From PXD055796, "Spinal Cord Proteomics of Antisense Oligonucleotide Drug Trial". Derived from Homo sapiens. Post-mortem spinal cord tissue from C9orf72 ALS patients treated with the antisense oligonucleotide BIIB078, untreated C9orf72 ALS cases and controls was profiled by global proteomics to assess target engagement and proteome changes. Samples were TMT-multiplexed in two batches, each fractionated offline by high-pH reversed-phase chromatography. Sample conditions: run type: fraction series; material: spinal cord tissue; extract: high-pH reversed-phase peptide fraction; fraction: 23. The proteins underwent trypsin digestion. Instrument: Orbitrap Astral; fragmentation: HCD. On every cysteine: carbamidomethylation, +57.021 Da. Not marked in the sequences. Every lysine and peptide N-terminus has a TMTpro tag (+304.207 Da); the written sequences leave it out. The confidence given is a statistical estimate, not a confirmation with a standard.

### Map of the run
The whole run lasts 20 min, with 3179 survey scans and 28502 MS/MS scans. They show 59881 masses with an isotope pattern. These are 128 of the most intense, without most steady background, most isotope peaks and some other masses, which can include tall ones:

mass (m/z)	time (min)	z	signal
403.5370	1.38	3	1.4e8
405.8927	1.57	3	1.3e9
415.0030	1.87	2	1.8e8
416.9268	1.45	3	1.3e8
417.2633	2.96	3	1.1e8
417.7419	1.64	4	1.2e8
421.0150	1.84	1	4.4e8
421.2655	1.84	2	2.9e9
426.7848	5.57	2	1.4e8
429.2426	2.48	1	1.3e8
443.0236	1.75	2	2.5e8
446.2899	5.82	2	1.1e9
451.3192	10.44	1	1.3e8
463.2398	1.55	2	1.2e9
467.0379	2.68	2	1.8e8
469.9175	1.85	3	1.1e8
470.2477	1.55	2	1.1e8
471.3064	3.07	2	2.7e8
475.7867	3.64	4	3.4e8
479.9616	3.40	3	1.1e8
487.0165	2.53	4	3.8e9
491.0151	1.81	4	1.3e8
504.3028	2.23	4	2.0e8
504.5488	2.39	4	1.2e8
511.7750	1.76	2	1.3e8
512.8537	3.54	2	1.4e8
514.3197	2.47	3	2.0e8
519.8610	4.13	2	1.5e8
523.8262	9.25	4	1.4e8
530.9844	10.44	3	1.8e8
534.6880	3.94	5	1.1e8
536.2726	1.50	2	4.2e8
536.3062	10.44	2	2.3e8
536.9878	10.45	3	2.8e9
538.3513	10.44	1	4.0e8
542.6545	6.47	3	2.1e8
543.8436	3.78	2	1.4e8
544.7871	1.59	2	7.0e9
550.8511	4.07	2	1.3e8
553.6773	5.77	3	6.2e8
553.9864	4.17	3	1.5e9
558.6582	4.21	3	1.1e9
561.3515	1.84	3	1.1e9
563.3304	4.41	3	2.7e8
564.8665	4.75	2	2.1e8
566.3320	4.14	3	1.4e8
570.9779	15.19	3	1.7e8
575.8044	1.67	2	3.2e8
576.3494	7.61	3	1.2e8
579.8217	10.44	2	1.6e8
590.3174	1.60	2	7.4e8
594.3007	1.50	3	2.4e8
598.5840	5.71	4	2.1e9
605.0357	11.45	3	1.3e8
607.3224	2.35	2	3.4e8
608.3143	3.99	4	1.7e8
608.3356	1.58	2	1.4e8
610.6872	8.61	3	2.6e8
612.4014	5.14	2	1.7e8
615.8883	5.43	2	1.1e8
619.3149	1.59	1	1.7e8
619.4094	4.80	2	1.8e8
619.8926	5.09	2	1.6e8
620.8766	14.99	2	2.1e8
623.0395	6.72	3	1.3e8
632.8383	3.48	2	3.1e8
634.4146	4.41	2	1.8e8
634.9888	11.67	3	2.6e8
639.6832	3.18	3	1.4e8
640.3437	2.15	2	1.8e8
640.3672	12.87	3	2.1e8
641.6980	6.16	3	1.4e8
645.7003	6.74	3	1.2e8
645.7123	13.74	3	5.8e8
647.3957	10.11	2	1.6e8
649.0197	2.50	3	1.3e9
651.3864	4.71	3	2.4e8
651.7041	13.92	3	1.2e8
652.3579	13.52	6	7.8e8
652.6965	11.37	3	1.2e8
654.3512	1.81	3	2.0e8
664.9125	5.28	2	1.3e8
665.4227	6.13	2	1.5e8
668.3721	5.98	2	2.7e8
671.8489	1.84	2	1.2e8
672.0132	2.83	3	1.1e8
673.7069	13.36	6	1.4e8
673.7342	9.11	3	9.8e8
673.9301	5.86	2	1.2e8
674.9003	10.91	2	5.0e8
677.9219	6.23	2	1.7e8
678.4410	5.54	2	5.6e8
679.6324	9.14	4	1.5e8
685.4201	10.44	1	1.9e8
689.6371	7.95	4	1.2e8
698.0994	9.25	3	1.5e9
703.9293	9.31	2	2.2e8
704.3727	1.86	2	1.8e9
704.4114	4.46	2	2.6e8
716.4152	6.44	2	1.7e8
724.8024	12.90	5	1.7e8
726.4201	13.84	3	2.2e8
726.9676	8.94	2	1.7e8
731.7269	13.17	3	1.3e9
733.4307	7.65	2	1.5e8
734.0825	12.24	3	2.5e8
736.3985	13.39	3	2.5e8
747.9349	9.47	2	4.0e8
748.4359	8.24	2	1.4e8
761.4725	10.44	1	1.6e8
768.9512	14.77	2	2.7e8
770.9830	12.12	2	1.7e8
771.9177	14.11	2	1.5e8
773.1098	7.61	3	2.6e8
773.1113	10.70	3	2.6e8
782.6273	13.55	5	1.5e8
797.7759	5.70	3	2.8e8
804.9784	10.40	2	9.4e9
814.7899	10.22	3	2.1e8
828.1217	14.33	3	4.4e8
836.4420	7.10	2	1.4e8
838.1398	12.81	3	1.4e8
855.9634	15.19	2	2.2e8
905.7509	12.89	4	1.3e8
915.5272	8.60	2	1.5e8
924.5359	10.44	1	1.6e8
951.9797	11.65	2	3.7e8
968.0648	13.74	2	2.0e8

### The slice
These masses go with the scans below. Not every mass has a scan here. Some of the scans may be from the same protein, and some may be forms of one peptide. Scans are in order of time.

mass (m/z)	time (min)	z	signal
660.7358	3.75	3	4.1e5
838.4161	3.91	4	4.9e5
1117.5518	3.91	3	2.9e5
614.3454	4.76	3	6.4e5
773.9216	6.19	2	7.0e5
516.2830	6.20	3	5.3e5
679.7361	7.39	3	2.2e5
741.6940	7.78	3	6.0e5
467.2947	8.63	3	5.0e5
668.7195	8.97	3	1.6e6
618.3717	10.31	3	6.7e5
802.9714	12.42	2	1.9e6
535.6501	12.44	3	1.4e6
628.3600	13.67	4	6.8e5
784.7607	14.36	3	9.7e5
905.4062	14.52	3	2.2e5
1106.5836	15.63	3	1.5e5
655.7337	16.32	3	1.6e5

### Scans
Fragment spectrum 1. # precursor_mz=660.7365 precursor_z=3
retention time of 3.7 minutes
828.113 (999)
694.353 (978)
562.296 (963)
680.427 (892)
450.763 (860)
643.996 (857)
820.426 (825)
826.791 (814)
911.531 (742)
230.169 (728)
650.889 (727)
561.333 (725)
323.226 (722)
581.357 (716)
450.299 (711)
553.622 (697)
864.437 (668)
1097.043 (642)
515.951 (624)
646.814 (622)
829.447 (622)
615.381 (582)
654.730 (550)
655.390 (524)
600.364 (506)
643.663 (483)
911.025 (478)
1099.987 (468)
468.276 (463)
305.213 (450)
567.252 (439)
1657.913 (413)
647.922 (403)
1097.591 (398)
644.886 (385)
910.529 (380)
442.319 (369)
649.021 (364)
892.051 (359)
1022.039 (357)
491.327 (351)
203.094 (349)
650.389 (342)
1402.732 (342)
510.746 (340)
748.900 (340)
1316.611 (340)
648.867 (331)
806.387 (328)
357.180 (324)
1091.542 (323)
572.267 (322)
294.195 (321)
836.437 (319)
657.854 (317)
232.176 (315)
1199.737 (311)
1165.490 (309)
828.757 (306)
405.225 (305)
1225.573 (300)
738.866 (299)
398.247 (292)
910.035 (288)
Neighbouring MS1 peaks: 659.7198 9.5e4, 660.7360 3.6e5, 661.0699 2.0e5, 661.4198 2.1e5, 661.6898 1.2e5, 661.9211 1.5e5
Suggested sequence: YIVTGSGDKK 98%
From: Transducin-like enhancer protein 1 (TLE1, Q04724) (or a close relative)
Explained peaks: 442.319 is y2++, 1199.737 is y6+, 600.364 is y6++, 650.889 is y7++, 468.276 is b1+, 581.357 is b2+, 680.427 is b3+, 1097.591 is b8+, 654.730 is parent-H2O+++, 305.213 is cleaved tag

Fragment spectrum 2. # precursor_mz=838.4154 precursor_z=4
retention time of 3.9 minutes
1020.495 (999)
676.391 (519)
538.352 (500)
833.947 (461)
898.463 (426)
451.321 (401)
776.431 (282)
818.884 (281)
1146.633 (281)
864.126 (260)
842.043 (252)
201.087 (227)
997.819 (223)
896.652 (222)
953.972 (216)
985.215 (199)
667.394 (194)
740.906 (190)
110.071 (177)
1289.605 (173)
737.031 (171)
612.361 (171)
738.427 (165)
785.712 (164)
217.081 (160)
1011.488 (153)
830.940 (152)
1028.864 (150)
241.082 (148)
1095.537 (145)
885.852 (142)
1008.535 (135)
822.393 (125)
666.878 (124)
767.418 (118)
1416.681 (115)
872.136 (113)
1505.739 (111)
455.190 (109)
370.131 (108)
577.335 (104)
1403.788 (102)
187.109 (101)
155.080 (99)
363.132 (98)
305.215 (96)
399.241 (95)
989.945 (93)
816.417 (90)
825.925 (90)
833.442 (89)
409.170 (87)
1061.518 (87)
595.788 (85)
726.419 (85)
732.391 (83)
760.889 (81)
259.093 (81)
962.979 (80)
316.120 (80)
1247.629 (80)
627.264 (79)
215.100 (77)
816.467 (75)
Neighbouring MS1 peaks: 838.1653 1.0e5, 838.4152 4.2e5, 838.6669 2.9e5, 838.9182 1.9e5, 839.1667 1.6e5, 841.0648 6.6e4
Suggested sequence: KVEEEQEADEEDVSEEEAESK 99%
From: Thioredoxin-related transmembrane protein 1 (TMX1, Q9H3N1)
Explained peaks: 451.321 is y1+, 538.352 is y2+, 667.394 is y3+, 738.427 is y4+, 612.361 is b5++, 676.391 is b6++, 740.906 is b7++, 776.431 is b8++, 833.947 is b9++, 898.463 is b10++, 962.979 is b11++, 1020.495 is b12++, 732.391 is b7-NH3++, 767.418 is b8-H2O++, 953.972 is b11-H2O++, 1011.488 is b12-H2O++, 1061.518 is b13-NH3++, 187.109 is VS internal, 201.087 is EA internal, 217.081 is SE internal, 241.082 is EE-H2O internal, 259.093 is EE internal, 305.215 is cleaved tag

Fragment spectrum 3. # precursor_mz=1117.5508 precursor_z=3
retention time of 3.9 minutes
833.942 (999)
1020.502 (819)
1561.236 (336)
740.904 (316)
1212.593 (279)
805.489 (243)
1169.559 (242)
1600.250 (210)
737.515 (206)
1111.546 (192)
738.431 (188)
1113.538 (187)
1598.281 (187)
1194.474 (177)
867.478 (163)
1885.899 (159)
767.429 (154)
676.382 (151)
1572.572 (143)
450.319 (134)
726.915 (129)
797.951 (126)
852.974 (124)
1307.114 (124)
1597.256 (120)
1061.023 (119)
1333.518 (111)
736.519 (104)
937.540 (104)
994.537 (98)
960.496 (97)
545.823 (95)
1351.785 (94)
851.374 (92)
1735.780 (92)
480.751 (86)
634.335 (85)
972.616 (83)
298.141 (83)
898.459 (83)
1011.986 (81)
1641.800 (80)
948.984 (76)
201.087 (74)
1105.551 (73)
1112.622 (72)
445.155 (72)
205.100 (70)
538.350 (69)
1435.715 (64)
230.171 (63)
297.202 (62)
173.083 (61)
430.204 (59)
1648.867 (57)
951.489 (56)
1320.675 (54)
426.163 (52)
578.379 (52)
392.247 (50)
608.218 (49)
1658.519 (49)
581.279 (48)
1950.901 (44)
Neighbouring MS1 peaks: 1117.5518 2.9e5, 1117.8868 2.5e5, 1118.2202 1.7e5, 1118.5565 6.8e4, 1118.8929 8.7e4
The same neutral mass as scan 2, at another charge and at about the same time. Shared peaks include scan 2's b6++, b7++, b9++, b10++, b12++, y2+ and y4+.
Suggested sequence: KVEEEQEADEEDVSEEEAESK 99%
From: Thioredoxin-related transmembrane protein 1 (TMX1, Q9H3N1)
Explained peaks: 538.350 is y2+, 738.431 is y4+, 867.478 is y5+, 1212.593 is y8+, 737.515 is b1+, 1351.785 is b6+, 676.382 is b6++, 740.904 is b7++, 833.942 is b9++, 898.459 is b10++, 1020.502 is b12++, 1113.538 is b14++, 1307.114 is b17++, 767.429 is b8-H2O++, 1648.867 is b9-H2O+, 1011.986 is b12-NH3++, 1061.023 is b13-H2O++, 1169.559 is b15-NH3++, 1111.546 is parent-H2O+++, 201.087 is EA internal, 445.155 is EADE internal

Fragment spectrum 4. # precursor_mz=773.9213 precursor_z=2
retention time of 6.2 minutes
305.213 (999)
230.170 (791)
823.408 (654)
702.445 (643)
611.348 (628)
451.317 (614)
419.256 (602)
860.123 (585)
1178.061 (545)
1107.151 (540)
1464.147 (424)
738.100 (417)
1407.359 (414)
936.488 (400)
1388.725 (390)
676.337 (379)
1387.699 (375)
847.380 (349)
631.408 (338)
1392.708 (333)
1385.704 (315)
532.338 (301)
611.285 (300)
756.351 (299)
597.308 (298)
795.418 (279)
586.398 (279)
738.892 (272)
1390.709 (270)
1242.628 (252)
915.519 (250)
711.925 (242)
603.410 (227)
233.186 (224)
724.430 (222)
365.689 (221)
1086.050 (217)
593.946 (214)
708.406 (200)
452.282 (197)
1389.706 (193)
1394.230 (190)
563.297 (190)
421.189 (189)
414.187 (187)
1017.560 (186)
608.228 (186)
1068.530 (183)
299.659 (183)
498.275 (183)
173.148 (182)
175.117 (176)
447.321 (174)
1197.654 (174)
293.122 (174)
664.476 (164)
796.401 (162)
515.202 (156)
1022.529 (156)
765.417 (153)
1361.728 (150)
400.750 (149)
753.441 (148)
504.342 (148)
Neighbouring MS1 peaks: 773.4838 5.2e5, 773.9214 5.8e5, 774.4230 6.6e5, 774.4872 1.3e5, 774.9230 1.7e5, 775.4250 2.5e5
Suggested sequence: PCNFICK 90%
From: Fibrillin-1 (FBN1, P35555)
Explained peaks: 451.317 is y1+, 611.348 is y2+, 724.430 is y3+, 676.337 is b3+, 823.408 is b4+, 936.488 is b5+, 305.213 is cleaved tag

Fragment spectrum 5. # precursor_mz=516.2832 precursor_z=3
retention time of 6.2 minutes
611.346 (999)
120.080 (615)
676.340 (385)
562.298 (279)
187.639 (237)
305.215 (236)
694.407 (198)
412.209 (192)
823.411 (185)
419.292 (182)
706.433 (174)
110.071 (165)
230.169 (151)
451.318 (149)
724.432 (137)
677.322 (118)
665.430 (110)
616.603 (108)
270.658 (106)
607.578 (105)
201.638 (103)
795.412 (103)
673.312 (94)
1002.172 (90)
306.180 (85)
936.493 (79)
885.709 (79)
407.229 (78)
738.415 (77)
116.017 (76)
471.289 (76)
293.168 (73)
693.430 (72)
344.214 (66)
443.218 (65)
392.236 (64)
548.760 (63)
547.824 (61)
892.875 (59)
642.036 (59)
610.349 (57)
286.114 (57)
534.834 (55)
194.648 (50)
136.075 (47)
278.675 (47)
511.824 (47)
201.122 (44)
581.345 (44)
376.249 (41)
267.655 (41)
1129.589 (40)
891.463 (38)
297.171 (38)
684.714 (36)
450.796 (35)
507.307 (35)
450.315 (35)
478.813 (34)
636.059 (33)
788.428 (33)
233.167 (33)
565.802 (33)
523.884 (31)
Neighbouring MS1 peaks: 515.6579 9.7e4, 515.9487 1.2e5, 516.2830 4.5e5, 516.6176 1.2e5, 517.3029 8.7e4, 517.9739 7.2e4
Same neutral mass as scan 4, in a different charge state and at about the same time. Shared peaks include scan 4's b3+, b4+, b5+, y1+, y2+ and y3+.
Suggested sequence: PCNFICK 95%
From: Fibrillin-1 (FBN1, P35555)
Explained peaks: 451.318 is y1+, 611.346 is y2+, 306.180 is y2++, 724.432 is y3+, 562.298 is b2+, 676.340 is b3+, 823.411 is b4+, 936.493 is b5+, 795.412 is a4+, 120.080 is immonium F, 305.215 is cleaved tag

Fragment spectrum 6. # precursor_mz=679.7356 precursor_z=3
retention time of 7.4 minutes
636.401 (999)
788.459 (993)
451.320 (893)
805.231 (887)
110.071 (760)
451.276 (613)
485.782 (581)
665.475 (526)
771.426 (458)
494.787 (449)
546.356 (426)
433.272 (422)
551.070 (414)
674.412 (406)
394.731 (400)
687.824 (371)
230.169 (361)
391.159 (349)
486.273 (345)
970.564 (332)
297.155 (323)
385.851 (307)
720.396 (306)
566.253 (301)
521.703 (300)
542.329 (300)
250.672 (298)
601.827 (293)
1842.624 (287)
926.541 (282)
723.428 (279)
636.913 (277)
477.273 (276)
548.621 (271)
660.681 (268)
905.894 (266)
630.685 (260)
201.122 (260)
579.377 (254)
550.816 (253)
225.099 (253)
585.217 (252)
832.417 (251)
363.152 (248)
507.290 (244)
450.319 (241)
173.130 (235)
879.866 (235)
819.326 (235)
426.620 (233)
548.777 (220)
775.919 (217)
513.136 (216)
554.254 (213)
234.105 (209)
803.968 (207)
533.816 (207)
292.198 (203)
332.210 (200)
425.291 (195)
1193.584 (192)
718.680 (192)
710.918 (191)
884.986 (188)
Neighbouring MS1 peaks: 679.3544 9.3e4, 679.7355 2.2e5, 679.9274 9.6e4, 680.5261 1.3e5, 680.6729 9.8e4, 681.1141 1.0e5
Suggested sequence: QLQNISLAAASGGAK 99%
From: Cytoplasmic dynein 1 heavy chain 1 (DYNC1H1, Q14204)
Explained peaks: 451.320 is y1+, 579.377 is y3+, 636.401 is y4+, 723.428 is y5+, 433.272 is b1+, 546.356 is b2+, 674.412 is b3+, 788.459 is b4+, 771.426 is b4-NH3+, 970.564 is b6-H2O+

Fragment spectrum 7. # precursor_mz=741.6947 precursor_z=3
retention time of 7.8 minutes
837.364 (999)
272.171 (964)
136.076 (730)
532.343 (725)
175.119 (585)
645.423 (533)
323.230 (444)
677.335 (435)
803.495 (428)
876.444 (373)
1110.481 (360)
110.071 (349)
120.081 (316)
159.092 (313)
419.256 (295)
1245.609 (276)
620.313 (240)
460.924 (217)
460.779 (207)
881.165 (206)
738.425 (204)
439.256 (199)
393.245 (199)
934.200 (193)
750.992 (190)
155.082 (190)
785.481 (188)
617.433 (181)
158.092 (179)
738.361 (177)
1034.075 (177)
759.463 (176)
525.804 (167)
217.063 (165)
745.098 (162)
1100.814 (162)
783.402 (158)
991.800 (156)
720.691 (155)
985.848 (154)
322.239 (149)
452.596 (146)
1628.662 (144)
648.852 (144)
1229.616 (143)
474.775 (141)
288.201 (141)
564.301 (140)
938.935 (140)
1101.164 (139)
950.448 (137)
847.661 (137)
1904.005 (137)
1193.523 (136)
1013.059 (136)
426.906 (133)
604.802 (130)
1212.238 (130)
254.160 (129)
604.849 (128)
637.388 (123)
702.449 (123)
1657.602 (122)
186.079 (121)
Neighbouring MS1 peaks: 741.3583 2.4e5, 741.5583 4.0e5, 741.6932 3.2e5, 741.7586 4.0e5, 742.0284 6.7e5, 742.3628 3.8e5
Suggested sequence: NLIGTYM[Oxidation]CICGPGYQR 99%
From: Fibrillin-1 (FBN1, P35555)
Explained peaks: 175.119 is y1+, 620.313 is y5+, 677.335 is y6+, 837.364 is y7+, 950.448 is y8+, 1110.481 is y9+, 419.256 is b1+, 532.343 is b2+, 645.423 is b3+, 702.449 is b4+, 803.495 is b5+, 158.092 is y1-NH3+, 1193.523 is y10-CH4SO+, 785.481 is b5-H2O+, 617.433 is a3+, 136.076 is immonium Y

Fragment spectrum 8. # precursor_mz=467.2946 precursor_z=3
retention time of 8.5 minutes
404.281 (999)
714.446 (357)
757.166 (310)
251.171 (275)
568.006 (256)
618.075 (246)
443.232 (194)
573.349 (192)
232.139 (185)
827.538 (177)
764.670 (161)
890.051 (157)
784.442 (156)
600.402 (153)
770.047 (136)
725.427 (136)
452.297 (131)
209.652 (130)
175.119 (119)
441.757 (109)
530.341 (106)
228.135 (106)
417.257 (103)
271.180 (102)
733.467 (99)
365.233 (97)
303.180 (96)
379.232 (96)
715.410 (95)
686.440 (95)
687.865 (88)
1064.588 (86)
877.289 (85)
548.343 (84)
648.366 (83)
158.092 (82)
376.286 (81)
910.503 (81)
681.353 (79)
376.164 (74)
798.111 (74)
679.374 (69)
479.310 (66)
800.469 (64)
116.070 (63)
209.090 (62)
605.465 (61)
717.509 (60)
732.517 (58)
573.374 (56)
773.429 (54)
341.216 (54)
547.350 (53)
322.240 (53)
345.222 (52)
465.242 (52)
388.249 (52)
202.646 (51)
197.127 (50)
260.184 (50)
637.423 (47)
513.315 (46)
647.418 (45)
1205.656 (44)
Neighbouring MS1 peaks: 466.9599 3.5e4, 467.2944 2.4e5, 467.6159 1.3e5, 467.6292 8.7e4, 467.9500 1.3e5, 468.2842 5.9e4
Suggested sequence: VPVNLLR[Deamidated]AGR 90%
From: Cytoplasmic dynein 1 heavy chain 1 (DYNC1H1, Q14204)
Explained peaks: 175.119 is y1+, 232.139 is y2+, 303.180 is y3+, 573.349 is y5+, 686.440 is y6+, 800.469 is y7+, 404.281 is b1+, 600.402 is b3+, 714.446 is b4+, 827.538 is b5+, 158.092 is y1-NH3+, 443.232 is y4-NH3+, 441.757 is y8-NH3++, 376.286 is a1+, 341.216 is NLL internal

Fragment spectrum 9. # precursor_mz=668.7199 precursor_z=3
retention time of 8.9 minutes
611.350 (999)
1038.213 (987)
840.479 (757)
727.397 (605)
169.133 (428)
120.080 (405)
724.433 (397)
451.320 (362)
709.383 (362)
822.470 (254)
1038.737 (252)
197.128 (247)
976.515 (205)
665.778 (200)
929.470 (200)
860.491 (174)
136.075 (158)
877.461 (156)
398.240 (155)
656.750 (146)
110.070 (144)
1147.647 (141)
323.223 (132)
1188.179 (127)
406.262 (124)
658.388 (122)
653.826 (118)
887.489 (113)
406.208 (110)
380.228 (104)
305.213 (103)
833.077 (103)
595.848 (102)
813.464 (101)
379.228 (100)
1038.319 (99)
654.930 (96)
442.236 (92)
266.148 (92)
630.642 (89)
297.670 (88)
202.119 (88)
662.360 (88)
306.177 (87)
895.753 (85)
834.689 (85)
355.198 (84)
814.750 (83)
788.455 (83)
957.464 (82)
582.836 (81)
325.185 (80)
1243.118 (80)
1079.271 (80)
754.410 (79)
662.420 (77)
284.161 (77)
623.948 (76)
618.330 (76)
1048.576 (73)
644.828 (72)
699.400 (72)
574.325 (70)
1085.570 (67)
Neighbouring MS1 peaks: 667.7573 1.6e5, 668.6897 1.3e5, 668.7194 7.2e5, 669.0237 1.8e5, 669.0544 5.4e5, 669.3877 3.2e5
Suggested sequence: TFSSIPVSRICK at M+1 90%
From: Cytoplasmic dynein 1 heavy chain 1 (DYNC1H1, Q14204)
Explained peaks: 451.320 is y1+, 611.350 is y2+, 306.177 is y2++, 724.433 is y3+, 406.262 is b1+, 727.397 is b4+, 840.479 is b5+, 709.383 is b4-H2O+, 822.470 is b5-H2O+, 699.400 is a4+, 266.148 is PVS-H2O internal, 284.161 is PVS internal, 120.080 is immonium F, 305.213 is cleaved tag

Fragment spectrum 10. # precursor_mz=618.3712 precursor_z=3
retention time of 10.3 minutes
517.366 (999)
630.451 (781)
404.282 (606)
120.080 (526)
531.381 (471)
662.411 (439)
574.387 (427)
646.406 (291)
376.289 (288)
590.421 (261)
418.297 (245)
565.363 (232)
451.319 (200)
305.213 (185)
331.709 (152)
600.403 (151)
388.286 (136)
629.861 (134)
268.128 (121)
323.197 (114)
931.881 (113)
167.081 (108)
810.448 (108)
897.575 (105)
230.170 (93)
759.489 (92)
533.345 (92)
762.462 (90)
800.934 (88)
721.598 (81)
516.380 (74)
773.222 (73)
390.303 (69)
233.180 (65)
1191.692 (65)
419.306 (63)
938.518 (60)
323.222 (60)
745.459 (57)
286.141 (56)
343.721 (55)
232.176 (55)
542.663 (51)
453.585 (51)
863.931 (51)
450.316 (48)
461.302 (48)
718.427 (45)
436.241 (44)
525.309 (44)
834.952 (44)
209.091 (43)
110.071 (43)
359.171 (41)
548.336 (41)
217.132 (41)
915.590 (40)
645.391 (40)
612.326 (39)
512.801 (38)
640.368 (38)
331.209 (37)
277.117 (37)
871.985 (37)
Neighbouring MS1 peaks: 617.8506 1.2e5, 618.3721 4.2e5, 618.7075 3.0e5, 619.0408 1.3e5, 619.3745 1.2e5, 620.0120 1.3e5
Suggested sequence: ILVPSTFEPNK 99%
From: Calpain-2 catalytic subunit (CAPN2, P17655)
Explained peaks: 451.319 is y1+, 565.363 is y2+, 662.411 is y3+, 331.709 is y3++, 938.518 is y5+, 612.326 is y8++, 418.297 is b1+, 531.381 is b2+, 630.451 is b3+, 915.590 is b6+, 1191.692 is b8+, 548.336 is y2-NH3+, 645.391 is y3-NH3+, 323.197 is y3-NH3++, 897.575 is b6-H2O+, 390.303 is a1+, 268.128 is PST-H2O internal, 286.141 is PST internal, 120.080 is immonium F, 305.213 is cleaved tag

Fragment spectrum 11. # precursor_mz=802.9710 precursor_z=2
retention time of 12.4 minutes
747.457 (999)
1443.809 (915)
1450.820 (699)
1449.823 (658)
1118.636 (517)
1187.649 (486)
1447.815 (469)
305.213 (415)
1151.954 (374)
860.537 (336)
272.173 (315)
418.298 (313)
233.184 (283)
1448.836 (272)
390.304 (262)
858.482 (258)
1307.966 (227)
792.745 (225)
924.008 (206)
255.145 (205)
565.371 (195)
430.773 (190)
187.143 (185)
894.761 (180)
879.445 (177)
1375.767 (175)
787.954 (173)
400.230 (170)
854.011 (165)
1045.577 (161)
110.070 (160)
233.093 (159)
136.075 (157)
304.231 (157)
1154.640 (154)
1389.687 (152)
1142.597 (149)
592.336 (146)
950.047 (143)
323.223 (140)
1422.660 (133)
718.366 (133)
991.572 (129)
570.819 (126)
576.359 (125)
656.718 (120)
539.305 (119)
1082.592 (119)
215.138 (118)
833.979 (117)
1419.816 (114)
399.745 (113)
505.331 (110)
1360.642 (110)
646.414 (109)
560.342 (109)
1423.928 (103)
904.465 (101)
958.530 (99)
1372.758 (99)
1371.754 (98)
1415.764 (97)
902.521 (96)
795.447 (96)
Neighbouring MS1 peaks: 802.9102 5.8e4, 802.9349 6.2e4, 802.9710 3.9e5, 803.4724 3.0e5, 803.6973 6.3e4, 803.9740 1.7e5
Suggested sequence: ISLEIMTLQPR 99%
From: Flotillin-2 (FLOT2, Q14254)
Explained peaks: 272.173 is y2+, 400.230 is y3+, 858.482 is y7+, 1187.649 is y10+, 418.298 is b1+, 505.331 is b2+, 747.457 is b4+, 860.537 is b5+, 991.572 is b6+, 255.145 is y2-NH3+, 1082.592 is y9-H2O+, 390.304 is a1+, 305.213 is cleaved tag

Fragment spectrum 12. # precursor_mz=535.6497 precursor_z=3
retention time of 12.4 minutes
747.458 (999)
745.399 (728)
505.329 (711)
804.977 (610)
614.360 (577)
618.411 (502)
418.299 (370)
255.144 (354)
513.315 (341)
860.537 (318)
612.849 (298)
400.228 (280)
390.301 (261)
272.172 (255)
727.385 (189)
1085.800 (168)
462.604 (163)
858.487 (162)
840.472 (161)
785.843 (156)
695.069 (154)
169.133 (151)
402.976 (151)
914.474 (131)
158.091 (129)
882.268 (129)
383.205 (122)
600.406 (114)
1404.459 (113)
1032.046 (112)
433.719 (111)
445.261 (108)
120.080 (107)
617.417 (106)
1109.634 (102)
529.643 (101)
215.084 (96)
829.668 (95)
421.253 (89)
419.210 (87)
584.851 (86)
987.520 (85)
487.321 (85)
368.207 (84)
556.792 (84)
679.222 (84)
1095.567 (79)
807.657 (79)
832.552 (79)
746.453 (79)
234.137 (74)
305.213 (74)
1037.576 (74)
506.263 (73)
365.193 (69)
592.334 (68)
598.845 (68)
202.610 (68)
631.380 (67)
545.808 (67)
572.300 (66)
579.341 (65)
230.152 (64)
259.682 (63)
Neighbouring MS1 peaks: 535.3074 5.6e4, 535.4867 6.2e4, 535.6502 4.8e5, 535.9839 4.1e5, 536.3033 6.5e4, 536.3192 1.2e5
The same neutral mass as scan 11, at another charge and at about the same time. The peaks in common include scan 11's b1+, b2+, b4+, b5+, y2+, y3+ and y7+.
Suggested sequence: ISLEIMTLQPR 99%
From: Flotillin-2 (FLOT2, Q14254)
Explained peaks: 272.172 is y2+, 400.228 is y3+, 513.315 is y4+, 614.360 is y5+, 745.399 is y6+, 858.487 is y7+, 987.520 is y8+, 418.299 is b1+, 505.329 is b2+, 618.411 is b3+, 747.458 is b4+, 860.537 is b5+, 158.091 is y1-NH3+, 255.144 is y2-NH3+, 383.205 is y3-NH3+, 727.385 is y6-H2O+, 840.472 is y7-H2O+, 487.321 is b2-H2O+, 600.406 is b3-H2O+, 390.301 is a1+, 529.643 is parent-H2O+++, 305.213 is cleaved tag

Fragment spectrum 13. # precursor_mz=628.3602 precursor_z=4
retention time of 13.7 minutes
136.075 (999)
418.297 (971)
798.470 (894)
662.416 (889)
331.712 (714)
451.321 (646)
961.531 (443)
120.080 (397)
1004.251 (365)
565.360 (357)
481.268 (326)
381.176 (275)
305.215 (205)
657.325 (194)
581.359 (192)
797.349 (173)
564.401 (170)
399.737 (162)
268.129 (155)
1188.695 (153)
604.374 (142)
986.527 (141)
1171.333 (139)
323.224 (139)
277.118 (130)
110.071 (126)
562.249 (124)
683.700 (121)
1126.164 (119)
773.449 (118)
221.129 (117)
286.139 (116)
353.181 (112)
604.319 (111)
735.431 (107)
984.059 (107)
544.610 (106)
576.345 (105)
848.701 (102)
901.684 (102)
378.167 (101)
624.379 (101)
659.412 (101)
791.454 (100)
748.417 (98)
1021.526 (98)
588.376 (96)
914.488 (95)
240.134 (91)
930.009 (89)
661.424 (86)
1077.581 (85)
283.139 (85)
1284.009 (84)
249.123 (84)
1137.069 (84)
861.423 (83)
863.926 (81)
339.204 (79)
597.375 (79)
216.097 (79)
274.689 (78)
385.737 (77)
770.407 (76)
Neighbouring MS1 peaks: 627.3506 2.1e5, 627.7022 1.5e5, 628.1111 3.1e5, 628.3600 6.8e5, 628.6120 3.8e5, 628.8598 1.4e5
Suggested sequence: LPPGEYILVPSTFEPNK at M+1 90%
From: Calpain-2 catalytic subunit (CAPN2, P17655)
Explained peaks: 451.321 is y1+, 565.360 is y2+, 662.416 is y3+, 331.712 is y3++, 791.454 is y4+, 418.297 is b1+, 798.470 is b5+, 961.531 is b6+, 773.449 is y4-H2O+, 221.129 is TF-CO internal, 249.123 is TF internal, 268.129 is PST-H2O internal, 277.118 is FE internal, 286.139 is PST internal, 378.167 is TFE internal, 381.176 is PPGE internal, 562.249 is PSTFE internal, 657.325 is PPGEYI internal, 120.080 is immonium F, 136.075 is immonium Y, 305.215 is cleaved tag

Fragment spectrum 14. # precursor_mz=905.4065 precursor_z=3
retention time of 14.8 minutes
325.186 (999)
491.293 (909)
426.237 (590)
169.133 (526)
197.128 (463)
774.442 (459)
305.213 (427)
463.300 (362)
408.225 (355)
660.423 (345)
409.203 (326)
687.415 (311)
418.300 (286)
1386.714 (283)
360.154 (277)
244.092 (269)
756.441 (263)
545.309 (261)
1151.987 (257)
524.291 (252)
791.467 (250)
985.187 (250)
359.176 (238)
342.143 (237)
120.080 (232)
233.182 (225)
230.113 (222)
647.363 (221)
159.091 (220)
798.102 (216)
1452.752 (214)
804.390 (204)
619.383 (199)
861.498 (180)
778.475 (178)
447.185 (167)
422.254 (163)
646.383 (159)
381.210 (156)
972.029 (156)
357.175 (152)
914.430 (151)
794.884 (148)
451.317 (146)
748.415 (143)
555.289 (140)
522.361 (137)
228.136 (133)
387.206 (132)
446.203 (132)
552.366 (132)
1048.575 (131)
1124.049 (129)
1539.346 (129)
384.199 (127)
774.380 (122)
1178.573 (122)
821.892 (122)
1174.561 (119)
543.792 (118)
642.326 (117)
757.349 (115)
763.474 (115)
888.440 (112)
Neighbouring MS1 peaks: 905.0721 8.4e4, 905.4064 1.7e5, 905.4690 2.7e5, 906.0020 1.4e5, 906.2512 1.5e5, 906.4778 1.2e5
Suggested sequence: no reliable match

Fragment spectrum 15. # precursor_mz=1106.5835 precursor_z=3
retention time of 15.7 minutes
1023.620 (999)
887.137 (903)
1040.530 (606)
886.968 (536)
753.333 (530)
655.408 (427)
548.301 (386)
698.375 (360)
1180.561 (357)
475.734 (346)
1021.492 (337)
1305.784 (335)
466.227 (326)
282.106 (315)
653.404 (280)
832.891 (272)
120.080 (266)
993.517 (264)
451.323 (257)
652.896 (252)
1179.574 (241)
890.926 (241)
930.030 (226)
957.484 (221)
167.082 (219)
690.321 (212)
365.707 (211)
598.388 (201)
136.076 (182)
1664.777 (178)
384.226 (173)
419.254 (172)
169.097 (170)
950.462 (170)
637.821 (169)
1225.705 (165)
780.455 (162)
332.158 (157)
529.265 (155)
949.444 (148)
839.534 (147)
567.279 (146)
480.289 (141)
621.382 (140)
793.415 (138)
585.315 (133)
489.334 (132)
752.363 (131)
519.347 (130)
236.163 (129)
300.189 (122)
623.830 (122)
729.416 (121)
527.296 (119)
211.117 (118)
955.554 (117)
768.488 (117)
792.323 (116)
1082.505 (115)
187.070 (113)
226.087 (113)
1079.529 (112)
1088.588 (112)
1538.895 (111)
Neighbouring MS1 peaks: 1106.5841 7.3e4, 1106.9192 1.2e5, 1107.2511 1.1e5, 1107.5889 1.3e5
Suggested sequence: NECLEAGTLFQDPSFPAIPSALGFK 99%
From: Calpain-2 catalytic subunit (CAPN2, P17655)
Explained peaks: 451.323 is y1+, 598.388 is y2+, 655.408 is y3+, 768.488 is y4+, 839.534 is y5+, 1023.620 is y7+, 652.896 is y10++, 1538.895 is y12+, 419.254 is b1+, 548.301 is b2+, 950.462 is b5+, 1021.492 is b6+, 1179.574 is b8+, 690.321 is b3-H2O+, 1664.777 is b12-H2O+, 332.158 is PSF internal, 120.080 is immonium F

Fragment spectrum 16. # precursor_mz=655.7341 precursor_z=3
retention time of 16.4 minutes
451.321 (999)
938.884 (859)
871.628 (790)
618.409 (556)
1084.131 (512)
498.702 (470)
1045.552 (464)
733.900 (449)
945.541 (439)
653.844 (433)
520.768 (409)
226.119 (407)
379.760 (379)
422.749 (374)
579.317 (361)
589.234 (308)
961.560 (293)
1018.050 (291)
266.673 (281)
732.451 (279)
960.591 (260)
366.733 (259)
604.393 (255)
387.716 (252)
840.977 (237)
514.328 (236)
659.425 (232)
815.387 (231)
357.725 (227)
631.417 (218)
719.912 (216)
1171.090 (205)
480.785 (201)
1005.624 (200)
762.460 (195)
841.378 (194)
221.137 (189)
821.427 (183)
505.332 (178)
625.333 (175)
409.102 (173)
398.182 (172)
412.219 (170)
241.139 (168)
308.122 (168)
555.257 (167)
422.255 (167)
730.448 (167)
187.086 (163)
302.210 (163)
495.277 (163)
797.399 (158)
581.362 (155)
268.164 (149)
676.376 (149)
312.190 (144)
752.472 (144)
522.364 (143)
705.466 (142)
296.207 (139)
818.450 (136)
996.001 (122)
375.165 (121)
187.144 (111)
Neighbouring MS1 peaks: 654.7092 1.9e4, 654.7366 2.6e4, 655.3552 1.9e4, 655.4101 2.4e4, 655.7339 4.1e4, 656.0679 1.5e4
Suggested sequence: NLVTEVLGALEAK 30%
From: Receptor expression-enhancing protein 6 (REEP6, Q96HR9), if the peptide is right
Explained peaks: 451.321 is y1+, 522.364 is y2+, 1005.624 is y7+, 631.417 is b3+, 732.451 is b4+, 505.332 is y2-NH3+, 514.328 is b2-H2O+

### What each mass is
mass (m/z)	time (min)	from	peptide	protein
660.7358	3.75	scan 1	YIVTGSGDKK	TLE1 (or a close relative)
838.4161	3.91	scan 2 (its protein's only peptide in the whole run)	KVEEEQEADEEDVSEEEAESK	TMX1 (rests on one peptide)
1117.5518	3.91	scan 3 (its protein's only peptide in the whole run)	KVEEEQEADEEDVSEEEAESK	TMX1 (rests on one peptide)
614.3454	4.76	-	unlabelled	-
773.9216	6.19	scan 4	PCNFICK	FBN1
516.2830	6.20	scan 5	PCNFICK	FBN1
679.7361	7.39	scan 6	QLQNISLAAASGGAK	DYNC1H1
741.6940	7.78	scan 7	NLIGTYM[Oxidation]CICGPGYQR	FBN1
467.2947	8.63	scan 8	VPVNLLR[Deamidated]AGR	DYNC1H1
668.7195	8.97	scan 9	TFSSIPVSRICK at M+1	DYNC1H1
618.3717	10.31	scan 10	ILVPSTFEPNK	CAPN2
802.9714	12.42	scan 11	ISLEIMTLQPR	FLOT2
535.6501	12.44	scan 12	ISLEIMTLQPR	FLOT2
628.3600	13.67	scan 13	LPPGEYILVPSTFEPNK at M+1	CAPN2
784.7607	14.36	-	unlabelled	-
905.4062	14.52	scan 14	unlabelled	-
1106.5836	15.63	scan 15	NECLEAGTLFQDPSFPAIPSALGFK	CAPN2
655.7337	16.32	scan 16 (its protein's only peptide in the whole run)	NLVTEVLGALEAK (only a guess)	REEP6, if the peptide is right (rests on one peptide)

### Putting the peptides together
- Scans 4, 5 and 7: 2 peptides of Fibrillin-1 (FBN1, P35555). These scans cover residues 2267-2282 and 2454-2460 of its 2871 residues.
- Scans 6, 8 and 9: 3 peptides of Cytoplasmic dynein 1 heavy chain 1 (DYNC1H1, Q14204). These scans cover residues 4134-4143, 4160-4171 and 4488-4502 of its 4646 residues.
- Scans 10, 13 and 15: 3 peptides of Calpain-2 catalytic subunit (CAPN2, P17655). These scans cover residues 37-61 and 477-493 of its 700 residues.